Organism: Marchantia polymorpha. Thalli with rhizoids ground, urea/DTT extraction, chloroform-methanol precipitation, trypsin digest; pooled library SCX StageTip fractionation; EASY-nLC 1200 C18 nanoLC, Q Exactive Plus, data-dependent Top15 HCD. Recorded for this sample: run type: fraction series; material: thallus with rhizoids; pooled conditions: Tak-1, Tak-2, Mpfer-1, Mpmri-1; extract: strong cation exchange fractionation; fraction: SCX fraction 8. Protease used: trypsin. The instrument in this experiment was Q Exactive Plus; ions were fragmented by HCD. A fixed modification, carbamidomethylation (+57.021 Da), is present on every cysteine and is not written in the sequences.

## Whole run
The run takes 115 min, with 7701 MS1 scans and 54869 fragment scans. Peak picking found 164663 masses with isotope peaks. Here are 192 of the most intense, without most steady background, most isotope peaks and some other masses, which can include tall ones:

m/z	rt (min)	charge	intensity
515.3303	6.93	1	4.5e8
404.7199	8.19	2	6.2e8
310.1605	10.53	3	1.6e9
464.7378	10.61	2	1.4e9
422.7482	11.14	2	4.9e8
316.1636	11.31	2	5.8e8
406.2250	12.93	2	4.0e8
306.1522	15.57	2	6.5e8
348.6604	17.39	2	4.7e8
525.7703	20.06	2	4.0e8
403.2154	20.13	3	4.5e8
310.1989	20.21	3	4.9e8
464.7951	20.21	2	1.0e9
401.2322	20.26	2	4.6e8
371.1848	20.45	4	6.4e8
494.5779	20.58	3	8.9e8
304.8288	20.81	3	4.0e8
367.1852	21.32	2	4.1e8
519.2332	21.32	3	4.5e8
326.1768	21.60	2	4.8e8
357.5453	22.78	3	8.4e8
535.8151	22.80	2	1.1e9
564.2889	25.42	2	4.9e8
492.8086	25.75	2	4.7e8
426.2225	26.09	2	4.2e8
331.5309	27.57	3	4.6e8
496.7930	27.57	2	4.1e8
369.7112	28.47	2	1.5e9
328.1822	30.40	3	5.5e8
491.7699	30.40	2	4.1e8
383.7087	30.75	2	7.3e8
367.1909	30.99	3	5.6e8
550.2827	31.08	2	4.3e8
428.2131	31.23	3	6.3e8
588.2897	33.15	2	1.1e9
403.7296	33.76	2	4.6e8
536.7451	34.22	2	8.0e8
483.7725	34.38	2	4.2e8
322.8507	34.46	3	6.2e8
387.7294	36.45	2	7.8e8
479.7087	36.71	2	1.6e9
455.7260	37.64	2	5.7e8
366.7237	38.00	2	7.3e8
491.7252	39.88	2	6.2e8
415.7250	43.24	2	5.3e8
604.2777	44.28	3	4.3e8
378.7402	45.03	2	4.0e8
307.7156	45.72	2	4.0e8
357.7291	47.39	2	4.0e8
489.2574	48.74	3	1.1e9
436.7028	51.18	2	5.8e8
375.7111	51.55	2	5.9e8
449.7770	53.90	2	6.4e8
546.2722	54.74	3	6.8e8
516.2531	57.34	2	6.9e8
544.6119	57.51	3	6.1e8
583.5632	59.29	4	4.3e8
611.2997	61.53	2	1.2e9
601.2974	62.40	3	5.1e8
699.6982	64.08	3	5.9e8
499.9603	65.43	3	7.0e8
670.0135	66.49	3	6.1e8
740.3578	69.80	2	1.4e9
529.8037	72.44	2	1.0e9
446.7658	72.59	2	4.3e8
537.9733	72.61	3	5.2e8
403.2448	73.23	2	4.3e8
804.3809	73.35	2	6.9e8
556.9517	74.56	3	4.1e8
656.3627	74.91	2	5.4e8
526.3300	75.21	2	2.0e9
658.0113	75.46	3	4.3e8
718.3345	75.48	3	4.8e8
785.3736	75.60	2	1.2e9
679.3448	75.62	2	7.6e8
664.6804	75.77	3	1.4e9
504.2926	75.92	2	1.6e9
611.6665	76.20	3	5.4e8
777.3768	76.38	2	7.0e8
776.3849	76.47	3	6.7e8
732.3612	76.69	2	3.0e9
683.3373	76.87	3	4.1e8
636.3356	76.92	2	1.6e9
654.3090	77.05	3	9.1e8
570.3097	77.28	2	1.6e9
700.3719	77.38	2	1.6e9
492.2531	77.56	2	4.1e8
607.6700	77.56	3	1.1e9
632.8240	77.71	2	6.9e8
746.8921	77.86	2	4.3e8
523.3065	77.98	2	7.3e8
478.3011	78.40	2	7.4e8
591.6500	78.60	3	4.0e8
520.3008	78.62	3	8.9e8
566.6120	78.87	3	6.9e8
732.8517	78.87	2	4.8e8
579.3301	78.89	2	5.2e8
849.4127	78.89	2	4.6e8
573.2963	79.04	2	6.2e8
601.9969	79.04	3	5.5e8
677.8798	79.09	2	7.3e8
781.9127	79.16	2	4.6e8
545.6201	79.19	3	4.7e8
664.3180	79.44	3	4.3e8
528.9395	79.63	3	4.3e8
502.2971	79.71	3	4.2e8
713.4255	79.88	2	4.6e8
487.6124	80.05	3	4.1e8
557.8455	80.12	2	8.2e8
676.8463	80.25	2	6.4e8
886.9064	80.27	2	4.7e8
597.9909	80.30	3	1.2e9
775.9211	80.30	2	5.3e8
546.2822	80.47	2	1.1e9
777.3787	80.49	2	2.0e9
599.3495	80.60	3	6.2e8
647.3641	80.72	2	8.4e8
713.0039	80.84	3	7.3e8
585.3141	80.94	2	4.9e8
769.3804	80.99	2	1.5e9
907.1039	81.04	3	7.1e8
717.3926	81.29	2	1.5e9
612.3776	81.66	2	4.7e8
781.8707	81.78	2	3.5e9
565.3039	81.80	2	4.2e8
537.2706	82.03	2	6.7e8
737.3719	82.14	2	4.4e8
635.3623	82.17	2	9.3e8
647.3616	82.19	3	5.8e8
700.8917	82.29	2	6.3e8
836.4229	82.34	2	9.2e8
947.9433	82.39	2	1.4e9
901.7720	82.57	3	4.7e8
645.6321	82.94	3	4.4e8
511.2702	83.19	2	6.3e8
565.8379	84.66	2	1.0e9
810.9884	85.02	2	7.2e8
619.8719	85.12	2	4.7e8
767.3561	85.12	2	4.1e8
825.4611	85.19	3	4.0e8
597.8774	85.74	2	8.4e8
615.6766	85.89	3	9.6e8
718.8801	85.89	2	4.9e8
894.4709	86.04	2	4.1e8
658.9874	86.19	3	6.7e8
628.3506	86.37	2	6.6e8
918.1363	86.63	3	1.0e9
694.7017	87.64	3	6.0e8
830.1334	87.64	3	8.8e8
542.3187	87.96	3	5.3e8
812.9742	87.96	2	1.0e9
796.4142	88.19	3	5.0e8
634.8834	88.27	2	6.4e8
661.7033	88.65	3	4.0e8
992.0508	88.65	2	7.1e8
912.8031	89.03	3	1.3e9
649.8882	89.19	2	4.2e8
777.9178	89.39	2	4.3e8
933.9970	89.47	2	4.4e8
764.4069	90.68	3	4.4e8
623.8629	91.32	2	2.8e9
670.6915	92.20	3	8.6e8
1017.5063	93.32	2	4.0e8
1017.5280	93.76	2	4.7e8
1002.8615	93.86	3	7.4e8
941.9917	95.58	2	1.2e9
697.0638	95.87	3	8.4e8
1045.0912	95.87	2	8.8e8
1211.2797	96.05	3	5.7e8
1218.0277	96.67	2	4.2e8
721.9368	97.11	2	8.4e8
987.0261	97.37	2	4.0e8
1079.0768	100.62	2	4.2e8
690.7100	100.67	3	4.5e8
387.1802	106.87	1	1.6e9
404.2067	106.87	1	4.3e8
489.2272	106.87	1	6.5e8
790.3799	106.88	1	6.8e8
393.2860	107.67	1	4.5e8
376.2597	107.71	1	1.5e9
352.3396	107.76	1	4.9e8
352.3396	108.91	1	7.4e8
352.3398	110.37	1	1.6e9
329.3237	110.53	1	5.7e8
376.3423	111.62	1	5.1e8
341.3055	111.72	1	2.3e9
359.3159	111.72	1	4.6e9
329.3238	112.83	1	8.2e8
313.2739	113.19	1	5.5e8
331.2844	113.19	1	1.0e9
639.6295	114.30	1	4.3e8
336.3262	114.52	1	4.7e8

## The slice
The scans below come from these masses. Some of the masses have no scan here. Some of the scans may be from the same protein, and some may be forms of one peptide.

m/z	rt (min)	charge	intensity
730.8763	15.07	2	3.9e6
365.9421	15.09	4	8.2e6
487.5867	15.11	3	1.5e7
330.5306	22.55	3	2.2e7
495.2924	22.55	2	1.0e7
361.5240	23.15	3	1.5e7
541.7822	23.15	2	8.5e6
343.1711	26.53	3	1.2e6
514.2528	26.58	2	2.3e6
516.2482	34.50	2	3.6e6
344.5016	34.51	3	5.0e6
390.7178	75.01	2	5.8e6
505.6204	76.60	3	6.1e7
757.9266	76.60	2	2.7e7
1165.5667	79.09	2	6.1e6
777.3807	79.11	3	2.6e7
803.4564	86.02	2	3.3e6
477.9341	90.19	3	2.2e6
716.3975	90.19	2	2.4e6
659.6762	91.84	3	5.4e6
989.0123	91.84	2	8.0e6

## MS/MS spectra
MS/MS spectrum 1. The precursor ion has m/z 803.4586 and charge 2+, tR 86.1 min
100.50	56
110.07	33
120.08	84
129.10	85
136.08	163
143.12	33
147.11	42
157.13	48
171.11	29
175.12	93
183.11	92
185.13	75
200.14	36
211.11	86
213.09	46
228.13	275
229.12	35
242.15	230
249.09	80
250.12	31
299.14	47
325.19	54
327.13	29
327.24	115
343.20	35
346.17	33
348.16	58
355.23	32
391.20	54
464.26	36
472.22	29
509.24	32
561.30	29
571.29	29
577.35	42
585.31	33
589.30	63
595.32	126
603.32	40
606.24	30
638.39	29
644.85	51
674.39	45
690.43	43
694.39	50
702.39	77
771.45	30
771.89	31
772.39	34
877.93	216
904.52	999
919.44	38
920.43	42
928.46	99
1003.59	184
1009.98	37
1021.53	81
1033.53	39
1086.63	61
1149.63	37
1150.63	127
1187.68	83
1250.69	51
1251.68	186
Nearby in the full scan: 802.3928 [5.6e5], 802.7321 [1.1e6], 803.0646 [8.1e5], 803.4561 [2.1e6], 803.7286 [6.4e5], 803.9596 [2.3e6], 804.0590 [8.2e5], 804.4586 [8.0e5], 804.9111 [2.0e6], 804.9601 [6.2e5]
Annotation: 175.12 y1 | 595.32 y5 | 694.39 y6 | 904.52 y8 | 1003.59 y9 | 1150.63 y10 | 1251.68 y11 | 185.13 b2 | 242.15 b3 | 355.23 b4 | 603.32 b6 | 702.39 b7 | 1086.63 y10-64 | 1187.68 y11-64 | 585.31 b6-18 | 638.39 b7-64 | 157.13 a2 | 327.24 a4 | 674.39 a7 | 771.45 precursor-64^2 | 143.12 int GL-28 | 171.11 int GL | 249.09 int TM(+15.99) | 343.20 int AGLT | 348.16 int TM(+15.99)V | 136.08 imm(Y)
Match: IAGLTM(+15.99)VPLVGTVYR
Confidence in the match: high
Further peaks fit a co-eluting peptide: LNYYTPDYETKDTDILAAFR (3+), giving 228.13 b2 | 391.20 b3 | 464.26 y4 | 577.35 y5 | 690.43 y6 | 1021.53 y9 | 1149.63 y10

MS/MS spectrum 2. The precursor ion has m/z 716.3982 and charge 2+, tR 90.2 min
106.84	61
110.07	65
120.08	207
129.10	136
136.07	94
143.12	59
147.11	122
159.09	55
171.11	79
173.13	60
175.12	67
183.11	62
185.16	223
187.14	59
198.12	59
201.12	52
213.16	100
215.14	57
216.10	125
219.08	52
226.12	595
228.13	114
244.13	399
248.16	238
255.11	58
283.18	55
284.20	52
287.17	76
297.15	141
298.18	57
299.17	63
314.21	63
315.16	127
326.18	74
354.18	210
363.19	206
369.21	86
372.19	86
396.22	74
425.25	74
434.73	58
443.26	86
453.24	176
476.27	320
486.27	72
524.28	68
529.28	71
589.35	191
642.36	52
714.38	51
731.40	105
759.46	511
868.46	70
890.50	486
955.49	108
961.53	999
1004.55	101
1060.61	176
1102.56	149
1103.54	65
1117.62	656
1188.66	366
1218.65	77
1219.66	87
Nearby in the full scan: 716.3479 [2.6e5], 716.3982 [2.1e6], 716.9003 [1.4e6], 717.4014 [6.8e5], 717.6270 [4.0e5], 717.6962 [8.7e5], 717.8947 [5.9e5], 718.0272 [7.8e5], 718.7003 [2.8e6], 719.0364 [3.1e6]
Annotation: 147.11 y1 | 248.16 y2 | 363.19 y3 | 476.27 y4 | 589.35 y5 | 759.46 y7 | 890.50 y8 | 961.53 y9 | 1060.61 y10 | 1117.62 y11 | 1188.66 y12 | 244.13 b3 | 315.16 b4 | 372.19 b5 | 129.10 y1-18 | 226.12 b3-18 | 297.15 b4-18 | 354.18 b5-18 | 453.24 b6-18 | 524.28 b7-18 | 287.17 a4 | 143.12 int VA-28 | 171.11 int VA | 228.13 int VAG | 284.20 int GLI | 299.17 int AGVA
Match: GSVAGVAMGLILDTK
Confidence in the match: high

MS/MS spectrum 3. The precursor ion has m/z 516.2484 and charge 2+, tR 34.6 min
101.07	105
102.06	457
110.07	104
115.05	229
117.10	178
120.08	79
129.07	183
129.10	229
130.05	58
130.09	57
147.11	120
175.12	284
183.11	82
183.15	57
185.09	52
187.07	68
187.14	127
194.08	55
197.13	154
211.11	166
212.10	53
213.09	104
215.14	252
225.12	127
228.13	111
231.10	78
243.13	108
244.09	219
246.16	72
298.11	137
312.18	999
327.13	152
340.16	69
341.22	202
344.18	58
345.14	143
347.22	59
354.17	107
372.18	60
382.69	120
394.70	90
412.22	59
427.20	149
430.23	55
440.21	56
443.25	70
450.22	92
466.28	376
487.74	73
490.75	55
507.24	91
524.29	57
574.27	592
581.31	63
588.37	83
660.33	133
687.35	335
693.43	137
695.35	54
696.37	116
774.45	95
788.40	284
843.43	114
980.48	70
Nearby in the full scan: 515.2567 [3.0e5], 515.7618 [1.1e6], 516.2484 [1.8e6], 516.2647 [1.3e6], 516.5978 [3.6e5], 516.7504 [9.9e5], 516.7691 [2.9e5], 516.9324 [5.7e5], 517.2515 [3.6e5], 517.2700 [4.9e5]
Annotation: 175.12 y1 | 312.18 y2 | 427.20 y3 | 574.27 y4 | 687.35 y5 | 344.18 y5^2 | 788.40 y6 | 394.70 y6^2 | 487.74 y8^2 | 115.05 b2 | 244.09 b3 | 345.14 b4 | 450.22 y7-18^2 | 327.13 b4-18 | 440.21 b5-18 | 507.24 precursor-18^2 | 187.07 int GE | 187.14 int TL-28 | 197.13 int TL-18 | 213.09 int ET-18 | 215.14 int TL | 231.10 int ET | 102.06 imm(E) | 110.07 imm(H) | 120.08 imm(F)
Match: GGETLFDHR
Confidence in the match: high
Further peaks fit a co-eluting peptide: RGPAAAGNSAPIAAPPK (3+), giving 147.11 y1 | 341.22 y3 | 524.29 b6 | 581.31 b7 | 693.43 y7

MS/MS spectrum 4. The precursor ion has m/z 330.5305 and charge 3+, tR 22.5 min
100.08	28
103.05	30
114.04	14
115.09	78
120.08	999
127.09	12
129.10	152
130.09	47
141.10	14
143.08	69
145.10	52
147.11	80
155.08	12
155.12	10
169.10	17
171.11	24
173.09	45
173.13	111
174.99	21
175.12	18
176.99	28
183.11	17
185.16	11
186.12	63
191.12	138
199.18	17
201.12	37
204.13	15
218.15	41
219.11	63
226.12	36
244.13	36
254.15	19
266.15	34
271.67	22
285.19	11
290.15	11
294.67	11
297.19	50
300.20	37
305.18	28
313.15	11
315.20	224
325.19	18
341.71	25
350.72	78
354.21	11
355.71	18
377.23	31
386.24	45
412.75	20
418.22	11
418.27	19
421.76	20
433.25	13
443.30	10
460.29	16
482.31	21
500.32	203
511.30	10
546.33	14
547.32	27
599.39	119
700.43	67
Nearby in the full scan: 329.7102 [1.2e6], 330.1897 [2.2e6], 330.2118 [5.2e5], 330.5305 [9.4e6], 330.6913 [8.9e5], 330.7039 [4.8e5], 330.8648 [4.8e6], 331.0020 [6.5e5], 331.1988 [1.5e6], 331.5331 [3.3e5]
Annotation: 147.11 y1 | 218.15 y2 | 315.20 y3 | 443.30 y4 | 500.32 y5 | 599.39 y6 | 300.20 y6^2 | 700.43 y7 | 350.72 y7^2 | 386.24 y8^2 | 421.76 y9^2 | 219.11 b2 | 290.15 b3 | 129.10 y1-18 | 130.09 y1-17 | 201.12 y2-17 | 297.19 y3-18 | 341.71 y7-18^2 | 377.23 y8-18^2 | 412.75 y9-18^2 | 191.12 a2 | 115.09 int AA-28 | 141.10 int PA-28 | 143.08 int AA | 145.10 int AT-28 | 155.08 int AT-18 | 169.10 int PA | 173.09 int AT | 186.12 int GK | 226.12 int AAT-18 | 244.13 int AAT | 285.19 int VGK | 354.21 int GKPA | 120.08 imm(F)
Match: FAATVGKPAK
Confidence in the match: high

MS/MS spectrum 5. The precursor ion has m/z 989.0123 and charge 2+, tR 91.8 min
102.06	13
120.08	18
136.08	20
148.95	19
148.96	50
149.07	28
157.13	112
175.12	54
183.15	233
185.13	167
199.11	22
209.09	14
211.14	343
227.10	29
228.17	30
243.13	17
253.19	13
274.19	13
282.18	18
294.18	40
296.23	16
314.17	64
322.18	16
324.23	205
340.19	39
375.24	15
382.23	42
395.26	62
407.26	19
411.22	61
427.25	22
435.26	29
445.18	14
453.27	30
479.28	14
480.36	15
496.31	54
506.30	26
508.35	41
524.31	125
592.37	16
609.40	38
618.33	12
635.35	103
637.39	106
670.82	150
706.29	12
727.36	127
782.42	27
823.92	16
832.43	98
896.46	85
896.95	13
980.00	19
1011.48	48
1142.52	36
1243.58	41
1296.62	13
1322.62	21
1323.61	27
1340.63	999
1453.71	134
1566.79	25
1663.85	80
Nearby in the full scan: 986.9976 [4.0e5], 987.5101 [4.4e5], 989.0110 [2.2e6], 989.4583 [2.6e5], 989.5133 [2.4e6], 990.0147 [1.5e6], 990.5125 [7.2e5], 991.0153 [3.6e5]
Annotation: 175.12 y1 | 274.19 y2 | 375.24 y3 | 635.35 y5 | 782.42 y6 | 896.46 y7 | 1011.48 y8 | 1142.52 y9 | 1243.58 y10 | 1340.63 y11 | 670.82 y11^2 | 1453.71 y12 | 727.36 y12^2 | 1566.79 y13 | 1663.85 y14 | 832.43 y14^2 | 896.95 y15^2 | 185.13 b2 | 314.17 b3 | 411.22 b4 | 524.31 b5 | 637.39 b6 | 618.33 y5-17 | 1322.62 y11-18 | 1323.61 y11-17 | 506.30 b5-18 | 157.13 a2 | 496.31 a5 | 609.40 a6 | 980.00 precursor-18^2 | 183.15 int PI-28 | 199.11 int PT | 209.09 int EP-18 | 211.14 int PI | 227.10 int EP | 243.13 int LE | 322.18 int LEP-18 | 324.23 int PIL | 340.19 int LEP | 445.18 int PTMD | 453.27 int LEPI | 102.06 imm(E) | 120.08 imm(F) | 136.08 imm(Y)
Match: ALEPILPTMDNFPYTVR
Confidence in the match: high

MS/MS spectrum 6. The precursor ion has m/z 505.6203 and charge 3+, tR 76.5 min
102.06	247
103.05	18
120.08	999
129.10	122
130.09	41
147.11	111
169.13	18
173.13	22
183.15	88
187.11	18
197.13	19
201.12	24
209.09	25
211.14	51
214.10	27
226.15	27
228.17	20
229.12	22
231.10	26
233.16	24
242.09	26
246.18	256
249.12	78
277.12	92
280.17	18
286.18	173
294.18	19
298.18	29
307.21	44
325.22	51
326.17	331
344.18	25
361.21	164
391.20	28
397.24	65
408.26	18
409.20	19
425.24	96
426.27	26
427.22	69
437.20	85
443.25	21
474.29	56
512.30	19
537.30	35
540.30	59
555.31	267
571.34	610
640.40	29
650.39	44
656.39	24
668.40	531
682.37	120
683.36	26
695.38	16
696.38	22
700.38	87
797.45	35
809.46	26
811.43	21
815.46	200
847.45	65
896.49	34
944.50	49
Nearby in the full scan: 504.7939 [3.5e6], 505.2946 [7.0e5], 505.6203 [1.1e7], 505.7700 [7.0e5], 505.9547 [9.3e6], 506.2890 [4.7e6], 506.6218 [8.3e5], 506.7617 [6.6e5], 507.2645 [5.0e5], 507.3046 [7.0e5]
Annotation: 147.11 y1 | 246.18 y2 | 361.21 y3 | 474.29 y4 | 571.34 y5 | 286.18 y5^2 | 700.38 y6 | 847.45 y7 | 226.15 b2 | 325.22 b3 | 426.27 b4 | 555.31 b5 | 668.40 b6 | 815.46 b7 | 944.50 b8 | 129.10 y1-18 | 130.09 y1-17 | 228.17 y2-18 | 344.18 y3-17 | 682.37 y6-18 | 683.36 y6-17 | 307.21 b3-18 | 408.26 b4-18 | 537.30 b5-18 | 650.39 b6-18 | 797.45 b7-18 | 640.40 a6 | 169.13 int PV-28 | 173.13 int VT-28 | 183.15 int PI-28 | 197.13 int PV | 201.12 int VT | 211.14 int PI | 229.12 int ID | 231.10 int TE | 249.12 int FE-28 | 277.12 int FE | 280.17 int PVT-18 | 298.18 int PVT | 326.17 int PID | 425.24 int PIDV | 427.22 int PVTE | 443.25 int VTEL | 540.30 int PVTEL | 102.06 imm(E) | 120.08 imm(F)
Match: KPVTELFEPIDVK
Confidence in the match: high

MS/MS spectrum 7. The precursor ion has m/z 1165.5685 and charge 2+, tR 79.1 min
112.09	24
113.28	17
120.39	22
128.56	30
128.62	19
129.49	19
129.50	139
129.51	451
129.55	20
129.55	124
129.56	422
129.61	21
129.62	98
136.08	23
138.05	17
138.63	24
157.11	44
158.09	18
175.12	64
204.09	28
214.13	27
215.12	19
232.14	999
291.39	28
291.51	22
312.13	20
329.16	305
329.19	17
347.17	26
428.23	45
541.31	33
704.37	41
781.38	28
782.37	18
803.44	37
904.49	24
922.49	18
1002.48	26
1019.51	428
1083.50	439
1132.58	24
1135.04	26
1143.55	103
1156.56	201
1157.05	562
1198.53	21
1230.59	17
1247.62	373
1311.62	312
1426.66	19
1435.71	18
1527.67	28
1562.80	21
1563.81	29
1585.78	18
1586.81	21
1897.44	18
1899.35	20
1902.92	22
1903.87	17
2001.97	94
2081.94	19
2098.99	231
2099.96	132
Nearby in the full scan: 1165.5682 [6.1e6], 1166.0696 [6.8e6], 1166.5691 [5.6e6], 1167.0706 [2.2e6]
Annotation: 175.12 y1 | 232.14 y2 | 347.17 y3 | 781.38 y7 | 1083.50 y10 | 1198.53 y11 | 1311.62 y12 | 1426.66 y13 | 1902.92 y17 | 2001.97 y18 | 214.13 b2 | 329.16 b3 | 428.23 b4 | 541.31 b5 | 704.37 b6 | 803.44 b7 | 904.49 b8 | 1019.51 b9 | 1247.62 b11 | 1435.71 b13 | 2098.99 b19 | 157.11 y1-18 | 158.09 y1-17 | 215.12 y2-17 | 2099.96 y19-17 | 312.13 b3-17 | 1002.48 b9-17 | 1230.59 b11-17 | 1156.56 precursor-18^2 | 1157.05 precursor-17^2 | 112.09 imm(R-17) | 136.08 imm(Y)
Match: RGDVLYVTDLDSTNGTYLDGR
Confidence in the match: high

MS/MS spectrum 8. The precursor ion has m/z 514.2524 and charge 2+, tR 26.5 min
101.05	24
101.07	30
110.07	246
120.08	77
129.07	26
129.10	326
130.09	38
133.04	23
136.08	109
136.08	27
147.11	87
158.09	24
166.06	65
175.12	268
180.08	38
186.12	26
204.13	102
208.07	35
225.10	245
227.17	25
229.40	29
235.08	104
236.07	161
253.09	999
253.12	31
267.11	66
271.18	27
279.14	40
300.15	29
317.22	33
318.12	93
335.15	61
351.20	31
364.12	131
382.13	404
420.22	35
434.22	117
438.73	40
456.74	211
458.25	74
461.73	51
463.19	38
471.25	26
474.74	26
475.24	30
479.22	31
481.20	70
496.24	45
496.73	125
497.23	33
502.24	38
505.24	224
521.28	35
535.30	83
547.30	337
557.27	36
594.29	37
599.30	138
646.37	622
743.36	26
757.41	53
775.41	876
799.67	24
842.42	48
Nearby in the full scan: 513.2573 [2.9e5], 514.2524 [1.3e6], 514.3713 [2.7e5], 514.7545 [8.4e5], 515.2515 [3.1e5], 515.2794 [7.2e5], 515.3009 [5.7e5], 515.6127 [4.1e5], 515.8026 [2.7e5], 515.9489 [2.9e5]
Annotation: 175.12 y1 | 335.15 y2 | 434.22 y3 | 547.30 y4 | 646.37 y5 | 775.41 y6 | 456.74 y7^2 | 253.09 b2 | 382.13 b3 | 481.20 b4 | 594.29 b5 | 158.09 y1-17 | 318.12 y2-17 | 757.41 y6-18 | 235.08 b2-18 | 364.12 b3-18 | 463.19 b4-18 | 225.10 a2 | 505.24 precursor-18^2 | 267.11 int HE | 110.07 imm(H) | 133.04 imm(C(cam))
Match: DHEVLVCR
Confidence in the match: high

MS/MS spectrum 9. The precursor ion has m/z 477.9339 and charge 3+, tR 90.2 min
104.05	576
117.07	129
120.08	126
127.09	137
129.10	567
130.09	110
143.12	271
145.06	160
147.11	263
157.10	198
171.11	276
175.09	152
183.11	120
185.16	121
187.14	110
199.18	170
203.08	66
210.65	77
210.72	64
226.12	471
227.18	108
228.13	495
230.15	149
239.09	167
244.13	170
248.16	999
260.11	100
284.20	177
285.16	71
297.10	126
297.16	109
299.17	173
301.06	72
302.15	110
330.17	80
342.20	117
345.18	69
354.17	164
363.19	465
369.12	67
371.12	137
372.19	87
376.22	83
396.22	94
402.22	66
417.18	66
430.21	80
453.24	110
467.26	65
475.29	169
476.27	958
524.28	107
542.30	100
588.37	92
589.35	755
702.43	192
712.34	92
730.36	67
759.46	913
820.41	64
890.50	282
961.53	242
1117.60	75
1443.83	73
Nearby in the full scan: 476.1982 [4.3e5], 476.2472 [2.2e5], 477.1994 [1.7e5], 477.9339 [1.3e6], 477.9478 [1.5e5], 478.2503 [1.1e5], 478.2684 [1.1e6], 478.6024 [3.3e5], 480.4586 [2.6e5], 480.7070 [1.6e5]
The same neutral mass as scan 2, in a different charge state and at about the same time. The peaks in common include scan 2's y1, y2, y3, y4, y5, y7, y8 and y9.
Annotation: 147.11 y1 | 248.16 y2 | 363.19 y3 | 476.27 y4 | 589.35 y5 | 702.43 y6 | 759.46 y7 | 890.50 y8 | 961.53 y9 | 145.06 b2 | 244.13 b3 | 372.19 b5 | 542.30 b7 | 129.10 y1-18 | 130.09 y1-17 | 230.15 y2-18 | 345.18 y3-18 | 226.12 b3-18 | 297.16 b4-18 | 354.17 b5-18 | 453.24 b6-18 | 524.28 b7-18 | 712.34 b9-18 | 117.07 a2 | 143.12 int VA-28 | 157.10 int GV | 171.11 int VA | 175.09 int AM-28 | 199.18 int LI-28 | 203.08 int AM | 227.18 int LI | 228.13 int VAG | 260.11 int AMG | 284.20 int GLI | 299.17 int AGVA | 302.15 int VAM | 330.17 int LDT | 342.20 int ILD | 104.05 imm(M)
Match: GSVAGVAMGLILDTK
Confidence in the match: high

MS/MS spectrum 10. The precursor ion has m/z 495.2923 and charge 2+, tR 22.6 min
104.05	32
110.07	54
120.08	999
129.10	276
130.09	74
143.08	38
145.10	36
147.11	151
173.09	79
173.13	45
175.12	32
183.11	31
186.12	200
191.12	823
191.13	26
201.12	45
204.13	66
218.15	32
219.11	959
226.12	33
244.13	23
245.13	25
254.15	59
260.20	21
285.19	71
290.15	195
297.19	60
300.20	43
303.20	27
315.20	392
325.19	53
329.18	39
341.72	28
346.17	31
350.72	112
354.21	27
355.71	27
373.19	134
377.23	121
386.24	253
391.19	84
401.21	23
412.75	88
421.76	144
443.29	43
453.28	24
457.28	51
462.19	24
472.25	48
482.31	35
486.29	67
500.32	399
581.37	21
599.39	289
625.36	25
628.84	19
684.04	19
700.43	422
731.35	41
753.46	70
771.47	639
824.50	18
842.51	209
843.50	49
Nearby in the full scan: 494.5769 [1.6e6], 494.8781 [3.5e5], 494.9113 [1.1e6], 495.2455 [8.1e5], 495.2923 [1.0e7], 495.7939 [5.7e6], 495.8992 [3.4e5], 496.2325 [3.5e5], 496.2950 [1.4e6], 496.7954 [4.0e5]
Same neutral mass as scan 4, in a different charge state and at about the same time. Shared peaks include that scan's y4, y5, y6, y6^2, y7, y7^2, y8^2 and y9^2.
Annotation: 147.11 y1 | 218.15 y2 | 315.20 y3 | 443.29 y4 | 500.32 y5 | 599.39 y6 | 300.20 y6^2 | 700.43 y7 | 350.72 y7^2 | 771.47 y8 | 386.24 y8^2 | 842.51 y9 | 421.76 y9^2 | 219.11 b2 | 290.15 b3 | 391.19 b4 | 129.10 y1-18 | 130.09 y1-17 | 201.12 y2-17 | 297.19 y3-18 | 341.72 y7-18^2 | 753.46 y8-18 | 377.23 y8-18^2 | 824.50 y9-18 | 412.75 y9-18^2 | 373.19 b4-18 | 472.25 b5-18 | 191.12 a2 | 486.29 precursor-18^2 | 143.08 int AA | 145.10 int AT-28 | 173.09 int AT | 186.12 int GK | 226.12 int AAT-18 | 244.13 int AAT | 285.19 int VGK | 329.18 int ATVG | 354.21 int GKPA | 120.08 imm(F)
Match: FAATVGKPAK
Confidence in the match: high

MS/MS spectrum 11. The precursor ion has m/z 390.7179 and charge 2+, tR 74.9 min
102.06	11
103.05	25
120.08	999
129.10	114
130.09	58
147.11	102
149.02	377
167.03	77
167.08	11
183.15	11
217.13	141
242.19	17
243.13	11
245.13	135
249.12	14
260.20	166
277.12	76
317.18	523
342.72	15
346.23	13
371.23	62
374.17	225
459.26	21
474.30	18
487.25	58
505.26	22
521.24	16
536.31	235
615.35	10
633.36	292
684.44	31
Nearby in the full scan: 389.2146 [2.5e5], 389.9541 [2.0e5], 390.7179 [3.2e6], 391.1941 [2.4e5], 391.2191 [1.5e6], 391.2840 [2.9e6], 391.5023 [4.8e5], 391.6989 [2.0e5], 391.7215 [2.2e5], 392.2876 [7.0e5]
Annotation: nothing assigned
Match: unidentified

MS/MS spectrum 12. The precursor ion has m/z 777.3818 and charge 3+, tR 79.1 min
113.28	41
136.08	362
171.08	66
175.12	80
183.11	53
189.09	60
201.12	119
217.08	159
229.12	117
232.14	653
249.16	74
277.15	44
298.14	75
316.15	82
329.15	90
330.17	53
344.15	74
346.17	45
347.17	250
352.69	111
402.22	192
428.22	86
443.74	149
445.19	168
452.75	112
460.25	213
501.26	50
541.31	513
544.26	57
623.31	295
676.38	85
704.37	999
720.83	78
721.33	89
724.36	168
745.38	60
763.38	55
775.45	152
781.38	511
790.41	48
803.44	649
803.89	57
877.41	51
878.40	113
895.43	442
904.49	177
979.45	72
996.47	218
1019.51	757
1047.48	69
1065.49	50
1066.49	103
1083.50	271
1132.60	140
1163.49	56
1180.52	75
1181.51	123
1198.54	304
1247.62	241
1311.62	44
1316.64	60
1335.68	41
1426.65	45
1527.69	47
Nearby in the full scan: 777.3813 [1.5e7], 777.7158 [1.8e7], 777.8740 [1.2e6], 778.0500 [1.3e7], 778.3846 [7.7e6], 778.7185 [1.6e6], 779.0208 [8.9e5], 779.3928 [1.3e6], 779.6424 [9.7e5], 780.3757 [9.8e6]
The same neutral mass as scan 7, in a different charge state and at about the same time. The peaks in common include scan 7's y1, y2, y3, y7, y10, y11, y12 and y13.
Annotation: 175.12 y1 | 232.14 y2 | 347.17 y3 | 460.25 y4 | 623.31 y5 | 724.36 y6 | 781.38 y7 | 895.43 y8 | 996.47 y9 | 1083.50 y10 | 1198.54 y11 | 1311.62 y12 | 1426.65 y13 | 1527.69 y14 | 329.15 b3 | 428.22 b4 | 541.31 b5 | 704.37 b6 | 352.69 b6^2 | 803.44 b7 | 402.22 b7^2 | 904.49 b8 | 452.75 b8^2 | 1019.51 b9 | 1132.60 b10 | 1247.62 b11 | 803.89 b15^2 | 763.38 y7-18 | 877.41 y8-18 | 878.40 y8-17 | 979.45 y9-17 | 1065.49 y10-18 | 1180.52 y11-18 | 1181.51 y11-17 | 443.74 b8-18^2 | 501.26 b9-18^2 | 1316.64 b12-18 | 676.38 a6 | 775.45 a7 | 171.08 int ST-18 | 183.11 int VT-18 | 189.09 int ST | 201.12 int VT | 217.08 int TD | 229.12 int DL | 249.16 int LY-28 | 277.15 int LY | 298.14 int VTD-18 | 316.15 int VTD | 330.17 int TDL | 344.15 int DLD | 445.19 int TDLD | 136.08 imm(Y)
Match: RGDVLYVTDLDSTNGTYLDGR
Confidence in the match: high

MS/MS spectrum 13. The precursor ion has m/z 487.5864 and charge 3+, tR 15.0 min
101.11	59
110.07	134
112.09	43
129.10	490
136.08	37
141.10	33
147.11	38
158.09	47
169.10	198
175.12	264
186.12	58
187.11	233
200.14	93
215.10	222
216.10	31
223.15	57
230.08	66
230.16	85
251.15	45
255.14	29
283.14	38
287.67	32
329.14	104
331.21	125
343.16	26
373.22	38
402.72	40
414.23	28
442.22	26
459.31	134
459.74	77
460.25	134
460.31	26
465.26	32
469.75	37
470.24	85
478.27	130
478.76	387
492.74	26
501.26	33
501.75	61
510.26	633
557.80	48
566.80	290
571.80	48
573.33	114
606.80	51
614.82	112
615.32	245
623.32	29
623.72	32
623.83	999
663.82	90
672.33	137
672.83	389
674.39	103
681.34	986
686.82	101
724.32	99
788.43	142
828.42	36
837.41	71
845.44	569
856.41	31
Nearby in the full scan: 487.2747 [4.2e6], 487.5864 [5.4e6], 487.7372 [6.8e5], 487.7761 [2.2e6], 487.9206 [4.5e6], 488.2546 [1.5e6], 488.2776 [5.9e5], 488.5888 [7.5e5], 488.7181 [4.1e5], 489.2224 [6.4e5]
Annotation: 175.12 y1 | 459.31 y3 | 230.16 y3^2 | 287.67 y4^2 | 402.72 y6^2 | 459.74 y7^2 | 510.26 y8^2 | 566.80 y9^2 | 623.83 y10^2 | 681.34 y11^2 | 215.10 b2 | 329.14 b3 | 442.22 b4 | 158.09 y1-17 | 501.26 y8-18^2 | 501.75 y8-17^2 | 557.80 y9-18^2 | 614.82 y10-18^2 | 615.32 y10-17^2 | 672.33 y11-18^2 | 672.83 y11-17^2 | 187.11 a2 | 414.23 a4 | 216.10 int TN | 230.08 int DN | 343.16 int DNL | 101.11 imm(K) | 112.09 imm(R-17)
Match: VDNLTNTEDKRR
Confidence in the match: high
Further peaks fit a co-eluting peptide: KGNTLEGVR (2+), giving 186.12 b2 | 331.21 y3 | 460.25 y4 | 573.33 y5 | 674.39 y6 | 845.44 y8

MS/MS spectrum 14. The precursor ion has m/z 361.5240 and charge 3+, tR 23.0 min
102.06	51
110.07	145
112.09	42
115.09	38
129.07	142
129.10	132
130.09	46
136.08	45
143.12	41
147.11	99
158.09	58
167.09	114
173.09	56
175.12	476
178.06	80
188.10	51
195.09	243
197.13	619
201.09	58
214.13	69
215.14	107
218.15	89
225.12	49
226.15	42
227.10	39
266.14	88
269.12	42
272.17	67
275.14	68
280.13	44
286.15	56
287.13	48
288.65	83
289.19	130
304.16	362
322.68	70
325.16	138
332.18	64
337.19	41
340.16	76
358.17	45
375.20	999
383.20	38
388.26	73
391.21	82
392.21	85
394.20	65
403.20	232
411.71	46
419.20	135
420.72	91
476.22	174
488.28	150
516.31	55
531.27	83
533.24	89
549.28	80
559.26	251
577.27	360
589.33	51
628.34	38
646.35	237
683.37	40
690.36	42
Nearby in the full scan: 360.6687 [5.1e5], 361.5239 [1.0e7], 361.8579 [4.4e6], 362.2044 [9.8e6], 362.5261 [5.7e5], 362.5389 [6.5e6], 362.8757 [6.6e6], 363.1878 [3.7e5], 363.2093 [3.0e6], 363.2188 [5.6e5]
Annotation: 175.12 y1 | 304.16 y2 | 375.20 y3 | 188.10 y3^2 | 488.28 y4 | 589.33 y5 | 646.35 y6 | 392.21 y7^2 | 420.72 y8^2 | 158.09 y1-17 | 286.15 y2-18 | 287.13 y2-17 | 358.17 y3-17 | 628.34 y6-18 | 383.20 y7-18^2 | 411.71 y8-18^2 | 225.12 b2-18 | 419.20 b4-18 | 476.22 b5-18 | 577.27 b6-18 | 690.36 b7-18 | 102.06 a1 | 215.14 a2 | 167.09 int GH-28 | 173.09 int AE-28 | 195.09 int GH | 201.09 int AE | 110.07 imm(H) | 112.09 imm(R-17)
Match: EIGHGTLAER
Confidence in the match: high

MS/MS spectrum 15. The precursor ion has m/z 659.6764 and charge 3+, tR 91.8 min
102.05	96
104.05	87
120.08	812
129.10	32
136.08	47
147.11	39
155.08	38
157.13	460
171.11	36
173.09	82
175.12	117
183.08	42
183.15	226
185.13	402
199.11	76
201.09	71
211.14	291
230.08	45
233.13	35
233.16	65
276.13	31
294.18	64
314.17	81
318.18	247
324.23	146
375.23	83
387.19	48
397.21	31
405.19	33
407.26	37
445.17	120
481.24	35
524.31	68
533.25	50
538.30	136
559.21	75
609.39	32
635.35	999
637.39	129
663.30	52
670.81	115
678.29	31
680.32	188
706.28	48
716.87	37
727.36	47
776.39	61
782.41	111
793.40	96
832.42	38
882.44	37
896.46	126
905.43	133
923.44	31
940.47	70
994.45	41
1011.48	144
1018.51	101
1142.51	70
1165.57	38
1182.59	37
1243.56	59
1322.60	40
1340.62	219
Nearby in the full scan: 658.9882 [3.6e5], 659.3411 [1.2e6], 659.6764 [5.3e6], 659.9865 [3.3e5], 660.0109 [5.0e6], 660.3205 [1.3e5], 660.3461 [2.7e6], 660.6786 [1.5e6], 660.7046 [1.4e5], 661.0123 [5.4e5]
The same neutral mass as scan 5, in a different charge state and at about the same time. Recurring here: that scan's y6, y7, y8, y10, y11, y11^2, y12^2 and y14^2.
Annotation: 175.12 y1 | 375.23 y3 | 538.30 y4 | 635.35 y5 | 318.18 y5^2 | 782.41 y6 | 896.46 y7 | 1011.48 y8 | 1243.56 y10 | 1340.62 y11 | 670.81 y11^2 | 727.36 y12^2 | 832.42 y14^2 | 185.13 b2 | 314.17 b3 | 524.31 b5 | 637.39 b6 | 994.45 y8-17 | 1322.60 y11-18 | 157.13 a2 | 609.39 a6 | 171.11 int PT-28 | 183.15 int PI-28 | 199.11 int PT | 211.14 int PI | 230.08 int DN | 324.23 int PIL | 445.17 int PTMD | 559.21 int PTMDN | 706.28 int PTMDNF | 102.05 imm(E) | 104.05 imm(M) | 120.08 imm(F) | 136.08 imm(Y)
Match: ALEPILPTMDNFPYTVR
Confidence in the match: high
Further peaks fit a co-eluting peptide: EAITEHIELFLFQEEK (3+), giving 147.11 y1 | 201.09 b2 | 533.25 y4 | 680.32 y5 | 793.40 y6 | 923.44 b8 | 940.47 y7

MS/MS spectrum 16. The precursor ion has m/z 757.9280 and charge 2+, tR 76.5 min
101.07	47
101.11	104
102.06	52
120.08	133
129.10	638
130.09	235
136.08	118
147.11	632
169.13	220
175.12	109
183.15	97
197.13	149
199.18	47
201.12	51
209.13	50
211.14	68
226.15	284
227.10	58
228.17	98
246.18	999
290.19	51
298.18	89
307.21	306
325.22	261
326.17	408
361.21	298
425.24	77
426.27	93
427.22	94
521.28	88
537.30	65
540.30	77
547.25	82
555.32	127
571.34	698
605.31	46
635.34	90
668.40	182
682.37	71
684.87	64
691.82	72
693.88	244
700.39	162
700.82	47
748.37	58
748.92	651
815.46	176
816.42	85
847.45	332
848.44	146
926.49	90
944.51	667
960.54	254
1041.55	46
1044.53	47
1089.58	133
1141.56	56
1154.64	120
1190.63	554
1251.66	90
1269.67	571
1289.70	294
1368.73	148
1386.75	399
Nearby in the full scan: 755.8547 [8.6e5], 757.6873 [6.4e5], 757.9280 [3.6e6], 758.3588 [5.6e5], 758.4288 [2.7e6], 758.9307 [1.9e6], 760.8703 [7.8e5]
Same neutral mass as scan 6, at another charge and at about the same time. The peaks in common include scan 6's b7, b8, y1, y2, y3, y5, y6 and y7.
Annotation: 147.11 y1 | 246.18 y2 | 361.21 y3 | 571.34 y5 | 700.39 y6 | 847.45 y7 | 960.54 y8 | 1089.58 y9 | 1190.63 y10 | 1289.70 y11 | 1386.75 y12 | 693.88 y12^2 | 226.15 b2 | 325.22 b3 | 426.27 b4 | 555.32 b5 | 668.40 b6 | 815.46 b7 | 944.51 b8 | 1041.55 b9 | 521.28 b9^2 | 1154.64 b10 | 1269.67 b11 | 635.34 b11^2 | 1368.73 b12 | 684.87 b12^2 | 129.10 y1-18 | 130.09 y1-17 | 228.17 y2-18 | 682.37 y6-18 | 209.13 b2-17 | 307.21 b3-18 | 537.30 b5-18 | 926.49 b8-18 | 1251.66 b11-18 | 101.11 a1 | 748.92 precursor-18^2 | 169.13 int PV-28 | 183.15 int PI-28 | 197.13 int PV | 201.12 int VT | 211.14 int PI | 227.10 int EP | 298.18 int PVT | 326.17 int PID | 425.24 int PIDV | 427.22 int PVTE | 540.30 int PVTEL | 102.06 imm(E) | 120.08 imm(F)
Match: KPVTELFEPIDVK
Confidence in the match: high

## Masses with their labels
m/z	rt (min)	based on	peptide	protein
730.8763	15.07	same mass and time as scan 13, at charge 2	VDNLTNTEDKRR	Endopeptidase Clp (A0A176WHW8)
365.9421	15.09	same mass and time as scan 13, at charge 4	VDNLTNTEDKRR	Endopeptidase Clp (A0A176WHW8)
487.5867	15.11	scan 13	VDNLTNTEDKRR	Endopeptidase Clp (A0A176WHW8)
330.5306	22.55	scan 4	FAATVGKPAK	Endopeptidase Clp (A0A176WHW8)
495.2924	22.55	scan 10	FAATVGKPAK	Endopeptidase Clp (A0A176WHW8)
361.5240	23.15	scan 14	EIGHGTLAER	Endopeptidase Clp (A0A176WHW8)
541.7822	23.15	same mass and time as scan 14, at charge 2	EIGHGTLAER	Endopeptidase Clp (A0A176WHW8)
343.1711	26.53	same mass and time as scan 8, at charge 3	DHEVLVCR	Endopeptidase Clp (A0A176WHW8)
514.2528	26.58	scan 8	DHEVLVCR	Endopeptidase Clp (A0A176WHW8)
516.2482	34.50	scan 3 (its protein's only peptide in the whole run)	GGETLFDHR	Prostamide/prostaglandin F synthase (A0A176WK54) (rests on one peptide)
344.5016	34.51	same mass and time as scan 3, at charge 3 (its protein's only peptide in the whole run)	GGETLFDHR	Prostamide/prostaglandin F synthase (A0A176WK54) (rests on one peptide)
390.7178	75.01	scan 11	no label	-
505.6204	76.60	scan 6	KPVTELFEPIDVK	Endopeptidase Clp (A0A176WHW8)
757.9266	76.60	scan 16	KPVTELFEPIDVK	Endopeptidase Clp (A0A176WHW8)
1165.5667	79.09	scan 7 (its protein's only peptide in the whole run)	RGDVLYVTDLDSTNGTYLDGR	FHA domain-containing protein (A0A176W2Y9) (rests on one peptide)
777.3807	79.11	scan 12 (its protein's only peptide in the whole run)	RGDVLYVTDLDSTNGTYLDGR	FHA domain-containing protein (A0A176W2Y9) (rests on one peptide)
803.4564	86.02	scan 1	IAGLTM(+15.99)VPLVGTVYR	Endopeptidase Clp (A0A176WHW8)
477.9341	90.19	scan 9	GSVAGVAMGLILDTK	Endopeptidase Clp (A0A176WHW8)
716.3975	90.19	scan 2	GSVAGVAMGLILDTK	Endopeptidase Clp (A0A176WHW8)
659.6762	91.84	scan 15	ALEPILPTMDNFPYTVR	Endopeptidase Clp (A0A176WHW8)
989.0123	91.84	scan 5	ALEPILPTMDNFPYTVR	Endopeptidase Clp (A0A176WHW8)

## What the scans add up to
- Scans 1, 2, 4, 5, 6, 8, 9, 10, 13, 14, 15 and 16: 8 peptides of Endopeptidase Clp (AXG93_1793s1010, A0A176WHW8). These scans cover residues 601-608, 737-746, 849-861, 932-943, 968-994, 1027-1041 and 1187-1201 of its 1311 residues.